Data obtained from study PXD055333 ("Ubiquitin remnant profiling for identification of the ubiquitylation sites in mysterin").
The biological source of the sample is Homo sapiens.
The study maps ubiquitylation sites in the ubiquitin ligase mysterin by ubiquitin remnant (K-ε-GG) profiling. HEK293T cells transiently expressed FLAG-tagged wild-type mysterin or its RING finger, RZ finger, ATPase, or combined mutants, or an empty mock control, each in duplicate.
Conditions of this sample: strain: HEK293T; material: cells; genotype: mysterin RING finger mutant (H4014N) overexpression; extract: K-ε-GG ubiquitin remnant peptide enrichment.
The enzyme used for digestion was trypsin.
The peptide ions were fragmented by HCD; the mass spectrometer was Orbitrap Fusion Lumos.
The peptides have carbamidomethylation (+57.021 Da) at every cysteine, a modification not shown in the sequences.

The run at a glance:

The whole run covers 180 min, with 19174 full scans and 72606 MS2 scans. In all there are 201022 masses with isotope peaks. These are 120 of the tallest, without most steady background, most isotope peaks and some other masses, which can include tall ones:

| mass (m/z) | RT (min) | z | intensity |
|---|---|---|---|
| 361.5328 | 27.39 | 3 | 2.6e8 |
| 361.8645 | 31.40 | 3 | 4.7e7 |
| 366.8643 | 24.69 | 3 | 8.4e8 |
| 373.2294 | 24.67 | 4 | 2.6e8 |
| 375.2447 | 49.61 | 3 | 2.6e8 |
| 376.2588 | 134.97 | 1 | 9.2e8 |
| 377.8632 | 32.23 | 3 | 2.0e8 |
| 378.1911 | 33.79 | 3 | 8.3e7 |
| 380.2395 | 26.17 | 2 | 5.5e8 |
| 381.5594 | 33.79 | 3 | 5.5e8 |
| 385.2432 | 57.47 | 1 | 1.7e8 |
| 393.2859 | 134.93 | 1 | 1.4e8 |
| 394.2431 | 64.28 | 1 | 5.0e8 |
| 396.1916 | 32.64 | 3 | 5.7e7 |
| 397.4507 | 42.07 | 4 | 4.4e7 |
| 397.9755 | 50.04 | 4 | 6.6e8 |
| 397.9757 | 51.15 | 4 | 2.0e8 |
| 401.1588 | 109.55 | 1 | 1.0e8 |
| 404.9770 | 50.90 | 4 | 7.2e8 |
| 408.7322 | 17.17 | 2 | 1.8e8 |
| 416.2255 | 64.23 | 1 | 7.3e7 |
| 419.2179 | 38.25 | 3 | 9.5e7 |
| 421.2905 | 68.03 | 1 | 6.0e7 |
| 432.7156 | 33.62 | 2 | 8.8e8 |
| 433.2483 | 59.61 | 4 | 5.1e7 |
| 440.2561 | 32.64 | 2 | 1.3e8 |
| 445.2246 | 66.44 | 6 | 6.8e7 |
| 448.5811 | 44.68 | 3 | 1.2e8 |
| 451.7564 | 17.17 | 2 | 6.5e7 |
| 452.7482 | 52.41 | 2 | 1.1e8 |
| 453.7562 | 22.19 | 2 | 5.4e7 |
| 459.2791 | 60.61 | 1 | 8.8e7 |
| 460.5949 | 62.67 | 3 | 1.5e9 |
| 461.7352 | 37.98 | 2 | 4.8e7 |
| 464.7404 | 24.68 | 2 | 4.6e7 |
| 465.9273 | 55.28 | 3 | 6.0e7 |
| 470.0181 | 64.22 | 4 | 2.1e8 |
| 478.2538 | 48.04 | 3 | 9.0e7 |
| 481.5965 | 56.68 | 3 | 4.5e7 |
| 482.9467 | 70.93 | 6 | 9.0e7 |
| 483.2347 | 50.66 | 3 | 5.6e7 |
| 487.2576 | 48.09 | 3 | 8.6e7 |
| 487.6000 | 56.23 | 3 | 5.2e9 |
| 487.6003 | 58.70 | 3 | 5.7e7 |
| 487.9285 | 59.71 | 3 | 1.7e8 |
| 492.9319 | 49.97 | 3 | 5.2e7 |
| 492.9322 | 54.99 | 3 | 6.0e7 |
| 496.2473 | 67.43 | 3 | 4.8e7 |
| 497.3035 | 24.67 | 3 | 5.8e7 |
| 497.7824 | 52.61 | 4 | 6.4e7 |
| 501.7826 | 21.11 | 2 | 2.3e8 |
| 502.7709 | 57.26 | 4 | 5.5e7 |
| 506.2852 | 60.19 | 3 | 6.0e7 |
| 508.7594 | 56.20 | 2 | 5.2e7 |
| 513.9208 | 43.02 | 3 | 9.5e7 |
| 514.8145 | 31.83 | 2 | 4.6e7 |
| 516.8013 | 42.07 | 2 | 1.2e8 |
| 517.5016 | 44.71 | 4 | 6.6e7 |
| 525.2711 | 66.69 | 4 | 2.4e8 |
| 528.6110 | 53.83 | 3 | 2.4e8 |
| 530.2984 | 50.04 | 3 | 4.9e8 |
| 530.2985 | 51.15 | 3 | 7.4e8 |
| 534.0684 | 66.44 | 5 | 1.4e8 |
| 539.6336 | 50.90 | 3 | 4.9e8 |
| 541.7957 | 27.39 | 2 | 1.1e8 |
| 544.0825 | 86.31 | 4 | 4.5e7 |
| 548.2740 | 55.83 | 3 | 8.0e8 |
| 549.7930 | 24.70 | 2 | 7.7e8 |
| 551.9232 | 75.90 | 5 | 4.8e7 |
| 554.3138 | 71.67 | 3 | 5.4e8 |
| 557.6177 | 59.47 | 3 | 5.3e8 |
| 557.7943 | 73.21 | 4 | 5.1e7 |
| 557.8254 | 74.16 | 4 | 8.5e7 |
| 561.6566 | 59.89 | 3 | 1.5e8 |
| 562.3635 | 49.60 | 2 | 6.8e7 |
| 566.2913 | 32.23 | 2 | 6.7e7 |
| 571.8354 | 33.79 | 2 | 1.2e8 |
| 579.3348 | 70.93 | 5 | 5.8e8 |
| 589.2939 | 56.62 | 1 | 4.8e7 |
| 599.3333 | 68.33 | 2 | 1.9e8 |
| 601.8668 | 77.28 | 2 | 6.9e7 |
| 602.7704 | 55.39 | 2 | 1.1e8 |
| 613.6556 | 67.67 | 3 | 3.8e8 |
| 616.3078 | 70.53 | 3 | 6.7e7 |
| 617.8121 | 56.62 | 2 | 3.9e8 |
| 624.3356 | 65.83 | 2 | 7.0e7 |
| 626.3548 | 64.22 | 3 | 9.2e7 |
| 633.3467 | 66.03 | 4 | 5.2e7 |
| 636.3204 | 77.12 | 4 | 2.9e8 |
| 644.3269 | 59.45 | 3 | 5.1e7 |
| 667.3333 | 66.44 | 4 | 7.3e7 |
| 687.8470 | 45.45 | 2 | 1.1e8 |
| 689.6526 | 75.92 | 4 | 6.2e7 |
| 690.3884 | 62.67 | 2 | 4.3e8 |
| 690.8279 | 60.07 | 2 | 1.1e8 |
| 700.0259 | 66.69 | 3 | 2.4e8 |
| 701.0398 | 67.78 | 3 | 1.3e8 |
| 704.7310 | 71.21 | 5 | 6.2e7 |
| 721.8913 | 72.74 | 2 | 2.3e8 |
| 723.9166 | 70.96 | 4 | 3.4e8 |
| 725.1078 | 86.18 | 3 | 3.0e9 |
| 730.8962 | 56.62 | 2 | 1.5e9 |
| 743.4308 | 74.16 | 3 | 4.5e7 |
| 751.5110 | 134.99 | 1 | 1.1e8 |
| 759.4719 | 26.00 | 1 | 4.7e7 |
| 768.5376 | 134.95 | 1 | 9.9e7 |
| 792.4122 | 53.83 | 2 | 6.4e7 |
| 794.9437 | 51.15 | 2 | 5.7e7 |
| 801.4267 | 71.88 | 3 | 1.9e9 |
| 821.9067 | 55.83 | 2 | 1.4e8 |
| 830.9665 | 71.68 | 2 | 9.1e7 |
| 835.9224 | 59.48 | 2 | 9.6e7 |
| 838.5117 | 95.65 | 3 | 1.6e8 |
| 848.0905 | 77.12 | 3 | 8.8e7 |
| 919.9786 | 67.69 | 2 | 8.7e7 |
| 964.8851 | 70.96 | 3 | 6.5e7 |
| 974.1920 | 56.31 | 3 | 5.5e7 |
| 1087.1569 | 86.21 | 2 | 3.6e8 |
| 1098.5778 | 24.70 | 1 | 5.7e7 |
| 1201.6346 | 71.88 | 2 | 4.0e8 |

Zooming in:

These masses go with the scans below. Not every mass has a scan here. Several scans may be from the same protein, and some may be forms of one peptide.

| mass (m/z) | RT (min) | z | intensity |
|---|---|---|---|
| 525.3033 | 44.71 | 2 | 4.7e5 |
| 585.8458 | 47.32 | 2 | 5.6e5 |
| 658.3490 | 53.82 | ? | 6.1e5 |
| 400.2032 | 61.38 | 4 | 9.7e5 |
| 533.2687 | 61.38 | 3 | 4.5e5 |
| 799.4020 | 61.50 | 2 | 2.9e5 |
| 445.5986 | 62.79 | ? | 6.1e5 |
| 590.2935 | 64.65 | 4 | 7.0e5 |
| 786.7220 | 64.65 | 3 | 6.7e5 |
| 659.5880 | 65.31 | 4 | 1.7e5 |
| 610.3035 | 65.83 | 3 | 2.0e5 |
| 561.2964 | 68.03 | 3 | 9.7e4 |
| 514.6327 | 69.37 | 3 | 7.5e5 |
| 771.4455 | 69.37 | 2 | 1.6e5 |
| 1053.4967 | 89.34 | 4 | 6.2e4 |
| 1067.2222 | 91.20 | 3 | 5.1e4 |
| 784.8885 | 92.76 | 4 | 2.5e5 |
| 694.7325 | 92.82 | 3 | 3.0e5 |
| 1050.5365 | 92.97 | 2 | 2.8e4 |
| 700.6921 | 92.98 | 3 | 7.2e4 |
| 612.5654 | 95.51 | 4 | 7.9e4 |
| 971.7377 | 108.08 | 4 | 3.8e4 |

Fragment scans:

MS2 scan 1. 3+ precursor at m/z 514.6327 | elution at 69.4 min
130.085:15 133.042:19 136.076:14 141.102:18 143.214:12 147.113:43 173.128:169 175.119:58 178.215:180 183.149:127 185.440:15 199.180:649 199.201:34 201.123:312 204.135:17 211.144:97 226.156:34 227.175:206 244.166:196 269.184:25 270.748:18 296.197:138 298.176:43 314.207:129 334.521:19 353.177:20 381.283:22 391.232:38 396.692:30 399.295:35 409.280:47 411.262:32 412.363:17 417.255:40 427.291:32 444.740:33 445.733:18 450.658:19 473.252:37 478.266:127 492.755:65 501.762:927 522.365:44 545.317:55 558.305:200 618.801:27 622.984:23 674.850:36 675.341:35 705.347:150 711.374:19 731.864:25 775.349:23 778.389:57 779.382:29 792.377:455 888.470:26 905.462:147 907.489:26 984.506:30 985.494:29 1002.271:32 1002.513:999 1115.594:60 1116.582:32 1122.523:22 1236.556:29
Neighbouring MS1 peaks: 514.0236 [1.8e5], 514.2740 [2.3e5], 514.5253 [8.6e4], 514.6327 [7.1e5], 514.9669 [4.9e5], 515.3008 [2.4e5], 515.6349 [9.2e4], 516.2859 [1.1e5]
Sequence: LLSLLPLSCQK[GG]R
Confidence: confident
Protein: Sodium-dependent multivitamin transporter (SLC5A6, Q9Y289)
Peak identities: 175.119 y1 | 417.255 y2 | 545.317 y3 | 705.347 y4 | 353.177 y4^2 | 792.377 y5 | 396.692 y5^2 | 905.462 y6 | 1002.513 y7 | 501.762 y7^2 | 1115.594 y8 | 558.305 y8^2 | 227.175 b2 | 314.207 b3 | 427.291 b4 | 775.349 y5-17 | 984.506 y7-18 | 985.494 y7-17 | 492.755 y7-18^2 | 296.197 b3-18 | 409.280 b4-18 | 522.365 b5-18 | 199.180 a2 | 399.295 a4 | 173.128 int. LS-28 | 183.149 int. LP-28 | 201.123 int. LS | 211.144 int. LP | 298.176 int. PLS | 411.262 int. SLLP | 133.042 imm. C(cam)

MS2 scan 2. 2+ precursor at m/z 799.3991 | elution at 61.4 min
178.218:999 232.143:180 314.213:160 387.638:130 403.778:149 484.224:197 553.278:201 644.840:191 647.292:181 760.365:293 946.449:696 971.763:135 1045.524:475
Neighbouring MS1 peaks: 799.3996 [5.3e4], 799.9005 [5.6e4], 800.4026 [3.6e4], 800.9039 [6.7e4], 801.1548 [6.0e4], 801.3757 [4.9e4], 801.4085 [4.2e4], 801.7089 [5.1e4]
Sequence: YFK[GG]VWLYHDGR
Confidence: confident
Protein: Carnitine O-palmitoyltransferase 1, liver isoform (CPT1A, P50416)
Peak identities: 232.143 y2 | 484.224 y4 | 647.292 y5 | 760.365 y6 | 946.449 y7 | 1045.524 y8 | 553.278 b3

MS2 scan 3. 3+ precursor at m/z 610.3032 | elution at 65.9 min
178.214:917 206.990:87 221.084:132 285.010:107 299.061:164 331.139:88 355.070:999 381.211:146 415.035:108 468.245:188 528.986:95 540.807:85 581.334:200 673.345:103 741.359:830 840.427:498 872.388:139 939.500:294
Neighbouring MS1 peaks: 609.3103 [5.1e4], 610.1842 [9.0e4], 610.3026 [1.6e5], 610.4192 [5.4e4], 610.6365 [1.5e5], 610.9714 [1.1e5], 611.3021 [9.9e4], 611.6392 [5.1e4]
Sequence: ESLK[GG]SACVVCLSSFK
Confidence: fairly confident
Protein: Mitochondrial ubiquitin ligase activator of NFKB 1 (MUL1, Q969V5)
Peak identities: 381.211 y3 | 468.245 y4 | 581.334 y5 | 741.359 y6 | 840.427 y7 | 939.500 y8 | 872.388 b7-18

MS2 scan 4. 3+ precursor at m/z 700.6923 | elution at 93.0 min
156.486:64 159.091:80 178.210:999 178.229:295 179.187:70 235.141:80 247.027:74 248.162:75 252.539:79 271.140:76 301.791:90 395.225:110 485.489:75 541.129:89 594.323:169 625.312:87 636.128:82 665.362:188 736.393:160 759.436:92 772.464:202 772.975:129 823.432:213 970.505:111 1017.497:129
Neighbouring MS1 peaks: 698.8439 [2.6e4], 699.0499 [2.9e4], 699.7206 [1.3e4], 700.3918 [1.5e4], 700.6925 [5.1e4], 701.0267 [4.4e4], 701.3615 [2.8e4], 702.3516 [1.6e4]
Sequence: [Acetyl]-TSASTK[GG]VGEIFSAAGAAFTK
Confidence: fairly confident
Protein: BPTF-associated chromatin complex component 1 (BACC1, Q8IXM2)
Peak identities: 248.162 y2 | 395.225 y3 | 594.323 y6 | 665.362 y7 | 736.393 y8 | 823.432 y9 | 970.505 y10 | 1017.497 b9 | 271.140 int. AAGA

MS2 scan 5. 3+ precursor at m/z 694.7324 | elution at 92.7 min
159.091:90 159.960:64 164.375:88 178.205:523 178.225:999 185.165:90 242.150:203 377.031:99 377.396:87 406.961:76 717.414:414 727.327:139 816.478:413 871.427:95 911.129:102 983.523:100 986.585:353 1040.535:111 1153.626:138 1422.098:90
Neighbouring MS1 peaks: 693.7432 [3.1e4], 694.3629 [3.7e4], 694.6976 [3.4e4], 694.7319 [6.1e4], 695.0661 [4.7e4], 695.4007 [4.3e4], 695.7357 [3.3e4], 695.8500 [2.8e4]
Sequence: LQAEK[GG]ADLLGIVSELQLK
Confidence: fairly confident
Protein: Optineurin (OPTN, Q96CV9)
Peak identities: 717.414 y6 | 816.478 y7 | 986.585 y9 | 242.150 b2 | 983.523 b8 | 1153.626 b10

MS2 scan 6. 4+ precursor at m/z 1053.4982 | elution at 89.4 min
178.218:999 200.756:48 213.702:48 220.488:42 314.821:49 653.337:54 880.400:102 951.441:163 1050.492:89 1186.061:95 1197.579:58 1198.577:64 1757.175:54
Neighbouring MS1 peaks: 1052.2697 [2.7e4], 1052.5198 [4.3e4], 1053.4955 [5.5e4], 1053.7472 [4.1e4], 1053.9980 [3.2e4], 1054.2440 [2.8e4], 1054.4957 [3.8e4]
Sequence: NNAYPHK[GG]AGFAQPSGLSLASEDPWSCLFVADSESSTVR picked at isotope +1
Confidence: tentative
Protein: NHL repeat-containing protein 2 (NHLRC2, Q8NBF2), if the peptide is right
Peak identities: 880.400 y8 | 951.441 y9 | 1050.492 y10 | 1197.579 y11 | 1198.577 y11 13C

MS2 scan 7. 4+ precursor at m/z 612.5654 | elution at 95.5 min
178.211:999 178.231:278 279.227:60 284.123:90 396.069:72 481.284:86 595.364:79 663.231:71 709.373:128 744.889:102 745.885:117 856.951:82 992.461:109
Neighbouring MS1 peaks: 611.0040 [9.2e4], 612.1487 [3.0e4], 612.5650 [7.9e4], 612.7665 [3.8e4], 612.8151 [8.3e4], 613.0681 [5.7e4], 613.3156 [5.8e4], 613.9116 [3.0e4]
Sequence: TSPDAFVQLALQLAHYK[GG]DMGK
Confidence: tentative
Protein: Carnitine O-palmitoyltransferase 1, liver isoform (CPT1A, P50416), if the peptide is right
Peak identities: 992.461 y7 | 709.373 y11^2 | 744.889 y12^2 | 856.951 y14-17^2

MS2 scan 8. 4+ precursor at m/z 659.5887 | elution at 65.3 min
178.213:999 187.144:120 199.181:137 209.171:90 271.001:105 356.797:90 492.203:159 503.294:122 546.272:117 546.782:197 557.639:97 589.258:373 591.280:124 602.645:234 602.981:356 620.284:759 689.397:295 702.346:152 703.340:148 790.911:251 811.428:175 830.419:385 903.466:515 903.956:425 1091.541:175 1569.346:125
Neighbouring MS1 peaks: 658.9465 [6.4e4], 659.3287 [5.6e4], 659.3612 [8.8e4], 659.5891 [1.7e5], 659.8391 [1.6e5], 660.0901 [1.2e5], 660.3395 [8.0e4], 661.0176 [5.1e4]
Sequence: HYVYGPLPQSFDKEWVAK[GG]QTK
Confidence: doubtful
Runners-up: HYVYGPLPQSFDKEWVAKQTK[GG] (doubtful)
Protein: Cytochrome c oxidase subunit 4 isoform 1, mitochondrial (COX4I1, P13073), if the peptide is right
Peak identities under the best match: 689.397 y5 | 790.911 y12^2 | 903.466 y14^2 | 602.645 y14^3 | 620.284 b5 | 830.419 b7 | 703.340 int. PQSFDK | 602.981 y14^3 13C

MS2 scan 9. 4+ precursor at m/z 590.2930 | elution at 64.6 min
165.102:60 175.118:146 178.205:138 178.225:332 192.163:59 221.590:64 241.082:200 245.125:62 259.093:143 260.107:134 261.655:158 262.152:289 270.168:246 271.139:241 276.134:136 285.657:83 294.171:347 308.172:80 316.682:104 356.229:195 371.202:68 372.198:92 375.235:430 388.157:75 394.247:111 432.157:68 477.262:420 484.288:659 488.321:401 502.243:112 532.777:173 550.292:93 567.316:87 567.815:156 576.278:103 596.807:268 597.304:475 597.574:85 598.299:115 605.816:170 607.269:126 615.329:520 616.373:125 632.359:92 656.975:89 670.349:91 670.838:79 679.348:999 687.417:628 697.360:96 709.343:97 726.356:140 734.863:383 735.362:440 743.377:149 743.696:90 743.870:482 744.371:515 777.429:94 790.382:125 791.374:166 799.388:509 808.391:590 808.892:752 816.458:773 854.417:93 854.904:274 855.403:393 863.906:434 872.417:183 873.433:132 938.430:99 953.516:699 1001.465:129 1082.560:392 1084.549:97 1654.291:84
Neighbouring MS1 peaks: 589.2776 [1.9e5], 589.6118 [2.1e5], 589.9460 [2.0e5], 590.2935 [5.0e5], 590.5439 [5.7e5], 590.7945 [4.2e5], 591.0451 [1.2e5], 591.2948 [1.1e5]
Sequence: LK[GG]QMQEEFQEHEAQLLSR
Confidence: confident
Protein: Mitochondrial ubiquitin ligase activator of NFKB 1 (MUL1, Q969V5)
Peak identities: 175.118 y1 | 262.152 y2 | 375.235 y3 | 488.321 y4 | 616.373 y5 | 687.417 y6 | 816.458 y7 | 953.516 y8 | 477.262 y8^2 | 1082.560 y9 | 605.816 y10^2 | 679.348 y11^2 | 743.870 y12^2 | 808.391 y13^2 | 356.229 b2 | 484.288 b3 | 615.329 b4 | 308.172 b4^2 | 372.198 b5^2 | 1001.465 b7 | 245.125 y2-17 | 532.777 y9-18^2 | 596.807 y10-18^2 | 597.304 y10-17^2 | 670.349 y11-18^2 | 670.838 y11-17^2 | 734.863 y12-18^2 | 735.362 y12-17^2 | 799.388 y13-18^2 | 863.906 y14-17^2 | 598.299 b4-17 | 726.356 b5-17 | 854.417 b6-18 | 855.403 b6-17 | 241.082 int. EE-18 | 259.093 int. EE | 260.107 int. QM | 276.134 int. FQ | 371.202 int. K[GG]Q | 502.243 int. K[GG]QM | 744.371 y12^2 13C | 808.892 y13^2 13C

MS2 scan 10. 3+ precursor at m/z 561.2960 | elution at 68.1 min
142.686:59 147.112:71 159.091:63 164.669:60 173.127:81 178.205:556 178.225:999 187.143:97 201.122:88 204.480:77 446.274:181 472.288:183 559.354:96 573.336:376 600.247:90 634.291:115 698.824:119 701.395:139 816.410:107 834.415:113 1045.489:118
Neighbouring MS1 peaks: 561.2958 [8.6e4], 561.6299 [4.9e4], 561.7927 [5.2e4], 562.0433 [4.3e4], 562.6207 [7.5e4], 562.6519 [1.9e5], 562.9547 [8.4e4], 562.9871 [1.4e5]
Sequence: K[GG]PMLYSFQTSLPR
Confidence: fairly confident
Protein: Carnitine O-palmitoyltransferase 1, liver isoform (CPT1A, P50416)
Peak identities: 472.288 y4 | 573.336 y5 | 701.395 y6 | 834.415 b6 | 816.410 b6-18

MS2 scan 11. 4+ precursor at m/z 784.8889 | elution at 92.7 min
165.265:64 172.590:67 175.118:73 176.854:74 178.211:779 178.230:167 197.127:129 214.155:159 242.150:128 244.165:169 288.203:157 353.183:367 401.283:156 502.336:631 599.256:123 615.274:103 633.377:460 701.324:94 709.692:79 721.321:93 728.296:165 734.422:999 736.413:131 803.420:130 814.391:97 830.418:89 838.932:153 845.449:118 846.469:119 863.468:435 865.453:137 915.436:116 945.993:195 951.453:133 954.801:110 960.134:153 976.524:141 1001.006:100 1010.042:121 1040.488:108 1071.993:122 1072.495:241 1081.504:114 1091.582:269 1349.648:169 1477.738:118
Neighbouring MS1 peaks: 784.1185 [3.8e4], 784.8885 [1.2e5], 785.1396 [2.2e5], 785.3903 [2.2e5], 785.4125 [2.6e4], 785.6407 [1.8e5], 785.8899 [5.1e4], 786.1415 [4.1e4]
Sequence: QLQMDEMK[GG]QTIAKQEEDLETMTILR
Confidence: confident
Protein: Optineurin (OPTN, Q96CV9)
Peak identities: 175.118 y1 | 288.203 y2 | 401.283 y3 | 502.336 y4 | 633.377 y5 | 734.422 y6 | 863.468 y7 | 1091.582 y9 | 1349.648 y11 | 1477.738 y12 | 803.420 y13^2 | 838.932 y14^2 | 945.993 y16^2 | 1010.042 y17^2 | 242.150 b2 | 830.418 b13^2 | 845.449 y7-18 | 1001.006 y17-18^2 | 353.183 b3-17 | 599.256 b5-17 | 728.296 b6-17 | 615.274 b9-17^2 | 1071.993 b17-18^2 | 1072.495 b17-17^2 | 214.155 a2

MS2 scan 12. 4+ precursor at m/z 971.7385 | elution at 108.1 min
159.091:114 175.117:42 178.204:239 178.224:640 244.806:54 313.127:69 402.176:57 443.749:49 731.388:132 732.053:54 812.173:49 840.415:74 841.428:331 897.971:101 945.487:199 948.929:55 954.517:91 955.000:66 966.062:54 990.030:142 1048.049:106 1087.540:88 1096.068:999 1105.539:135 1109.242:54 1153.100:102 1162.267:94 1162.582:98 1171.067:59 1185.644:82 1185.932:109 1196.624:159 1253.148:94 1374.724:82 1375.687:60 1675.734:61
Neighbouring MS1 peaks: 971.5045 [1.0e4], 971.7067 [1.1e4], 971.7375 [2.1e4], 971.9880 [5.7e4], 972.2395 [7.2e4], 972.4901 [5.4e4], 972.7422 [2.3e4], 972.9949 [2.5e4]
Sequence: GSWACSIFDLK[GG]NSLPDALLPNLLDRTPNEEIDR
Confidence: fairly confident
Protein: Dedicator of cytokinesis protein 7 (DOCK7, Q96N67)
Peak identities: 175.117 y1 | 841.428 y14^2 | 897.971 y15^2 | 954.517 y16^2 | 990.030 y17^2 | 1096.068 y19^2 | 1253.148 y22^2 | 402.176 b4 | 313.127 b3-18 | 159.091 imm. W

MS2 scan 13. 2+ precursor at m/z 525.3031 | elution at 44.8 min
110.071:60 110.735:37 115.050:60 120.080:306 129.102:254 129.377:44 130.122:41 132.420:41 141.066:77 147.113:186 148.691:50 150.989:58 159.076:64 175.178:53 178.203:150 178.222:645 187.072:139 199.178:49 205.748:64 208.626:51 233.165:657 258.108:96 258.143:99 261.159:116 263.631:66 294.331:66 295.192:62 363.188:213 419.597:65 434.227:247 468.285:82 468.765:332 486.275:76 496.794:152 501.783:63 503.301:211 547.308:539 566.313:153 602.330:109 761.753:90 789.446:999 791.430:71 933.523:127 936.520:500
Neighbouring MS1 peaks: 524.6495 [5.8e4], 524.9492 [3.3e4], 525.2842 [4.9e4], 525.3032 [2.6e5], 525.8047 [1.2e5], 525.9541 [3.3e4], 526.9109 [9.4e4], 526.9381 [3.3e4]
Sequence: LFK[GG]LASEK
Confidence: confident
Protein: Carnitine O-palmitoyltransferase 1, liver isoform (CPT1A, P50416)
Peak identities: 147.113 y1 | 363.188 y3 | 434.227 y4 | 547.308 y5 | 789.446 y6 | 936.520 y7 | 468.765 y7^2 | 261.159 b2 | 503.301 b3 | 129.102 y1-18 | 258.143 y2-18 | 486.275 b3-17 | 233.165 a2 | 141.066 int. AS-18 | 159.076 int. AS | 120.080 imm. F

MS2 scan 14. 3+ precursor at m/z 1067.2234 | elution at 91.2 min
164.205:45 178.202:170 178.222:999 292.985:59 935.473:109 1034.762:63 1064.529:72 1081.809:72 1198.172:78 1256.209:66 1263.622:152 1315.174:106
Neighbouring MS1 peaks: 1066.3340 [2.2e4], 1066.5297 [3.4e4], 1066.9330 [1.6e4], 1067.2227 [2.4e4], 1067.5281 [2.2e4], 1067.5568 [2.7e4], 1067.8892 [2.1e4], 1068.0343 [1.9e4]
Sequence: ILSQQPVETEEVNK[GG]LIAQEGPSFLQMR picked at isotope +1
Confidence: tentative
Protein: Zinc finger protein Rlf (RLF, Q13129), if the peptide is right
Peak identities: 935.473 y8 | 1064.529 y9 | 1263.622 y11 | 1315.174 y22^2

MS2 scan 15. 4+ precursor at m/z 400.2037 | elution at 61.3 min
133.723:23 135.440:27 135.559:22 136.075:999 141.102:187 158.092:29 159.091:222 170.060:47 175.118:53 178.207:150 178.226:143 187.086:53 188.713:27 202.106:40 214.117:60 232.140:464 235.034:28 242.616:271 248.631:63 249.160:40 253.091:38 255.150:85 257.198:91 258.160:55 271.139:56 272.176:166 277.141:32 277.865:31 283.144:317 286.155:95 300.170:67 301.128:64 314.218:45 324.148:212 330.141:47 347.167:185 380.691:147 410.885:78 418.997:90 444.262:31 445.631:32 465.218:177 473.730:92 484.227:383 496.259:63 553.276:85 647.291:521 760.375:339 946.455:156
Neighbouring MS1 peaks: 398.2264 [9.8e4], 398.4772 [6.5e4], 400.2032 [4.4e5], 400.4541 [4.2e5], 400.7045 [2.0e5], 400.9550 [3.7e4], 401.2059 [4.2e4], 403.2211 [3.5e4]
Same neutral mass as scan 2, at another charge and at about the same time. The peaks in common include that scan's b3, y2, y4, y5, y6 and y7.
Sequence: YFK[GG]VWLYHDGR
Confidence: confident
Protein: Carnitine O-palmitoyltransferase 1, liver isoform (CPT1A, P50416)
Peak identities: 175.118 y1 | 232.140 y2 | 347.167 y3 | 484.227 y4 | 242.616 y4^2 | 647.291 y5 | 324.148 y5^2 | 760.375 y6 | 380.691 y6^2 | 946.455 y7 | 473.730 y7^2 | 553.276 b3 | 277.141 b3^2 | 158.092 y1-17 | 330.141 y3-17 | 465.218 y7-17^2 | 283.144 a2 | 253.091 int. HD | 258.160 int. VW-28 | 272.176 int. WL-28 | 286.155 int. VW | 300.170 int. WL | 301.128 int. YH | 136.075 imm. Y | 159.091 imm. W

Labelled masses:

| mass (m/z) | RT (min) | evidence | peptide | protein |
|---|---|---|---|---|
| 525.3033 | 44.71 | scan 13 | LFK[GG]LASEK | CPT1A |
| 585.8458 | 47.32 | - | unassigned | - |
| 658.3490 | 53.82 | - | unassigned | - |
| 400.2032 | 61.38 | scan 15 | YFK[GG]VWLYHDGR | CPT1A |
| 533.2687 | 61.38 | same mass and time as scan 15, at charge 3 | YFK[GG]VWLYHDGR | CPT1A |
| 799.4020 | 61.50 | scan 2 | YFK[GG]VWLYHDGR | CPT1A |
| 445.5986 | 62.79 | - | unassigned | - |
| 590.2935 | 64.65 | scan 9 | LK[GG]QMQEEFQEHEAQLLSR | MUL1 |
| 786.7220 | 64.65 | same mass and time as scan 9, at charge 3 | LK[GG]QMQEEFQEHEAQLLSR | MUL1 |
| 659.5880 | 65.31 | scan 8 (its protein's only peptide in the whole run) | HYVYGPLPQSFDKEWVAK[GG]QTK (only a guess) | COX4I1, if the peptide is right (rests on one peptide) |
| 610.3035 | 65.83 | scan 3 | ESLK[GG]SACVVCLSSFK | MUL1 |
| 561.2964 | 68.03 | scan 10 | K[GG]PMLYSFQTSLPR | CPT1A |
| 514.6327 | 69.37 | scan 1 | LLSLLPLSCQK[GG]R | SLC5A6 |
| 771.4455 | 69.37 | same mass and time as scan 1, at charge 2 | LLSLLPLSCQK[GG]R | SLC5A6 |
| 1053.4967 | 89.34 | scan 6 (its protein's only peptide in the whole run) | NNAYPHK[GG]AGFAQPSGLSLASEDPWSCLFVADSESSTVR picked at isotope +1 (uncertain) | NHLRC2, if the peptide is right (rests on one peptide) |
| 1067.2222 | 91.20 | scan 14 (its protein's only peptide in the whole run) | ILSQQPVETEEVNK[GG]LIAQEGPSFLQMR picked at isotope +1 (uncertain) | RLF, if the peptide is right (rests on one peptide) |
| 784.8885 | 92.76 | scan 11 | QLQMDEMK[GG]QTIAKQEEDLETMTILR | OPTN |
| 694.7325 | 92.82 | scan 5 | LQAEK[GG]ADLLGIVSELQLK | OPTN |
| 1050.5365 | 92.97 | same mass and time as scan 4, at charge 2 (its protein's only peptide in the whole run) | [Acetyl]-TSASTK[GG]VGEIFSAAGAAFTK | BACC1 (rests on one peptide) |
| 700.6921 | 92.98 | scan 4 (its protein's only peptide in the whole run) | [Acetyl]-TSASTK[GG]VGEIFSAAGAAFTK | BACC1 (rests on one peptide) |
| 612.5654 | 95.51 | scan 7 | TSPDAFVQLALQLAHYK[GG]DMGK (uncertain) | CPT1A, if the peptide is right |
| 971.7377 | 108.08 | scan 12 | GSWACSIFDLK[GG]NSLPDALLPNLLDRTPNEEIDR | DOCK7 |

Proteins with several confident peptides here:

- Scans 2, 10, 13 and 15: 3 peptides of Carnitine O-palmitoyltransferase 1, liver isoform (CPT1A, P50416). These scans cover residues 161-173, 342-352 and 632-639 of its 773 residues. Scan 7 may belong here too.
- Scans 3 and 9: 2 peptides of Mitochondrial ubiquitin ligase activator of NFKB 1 (MUL1, Q969V5). These scans cover residues 272-289 and 296-310 of its 352 residues.
- Scans 5 and 11: 2 peptides of Optineurin (OPTN, Q96CV9). These scans cover residues 150-167 and 441-465 of its 577 residues.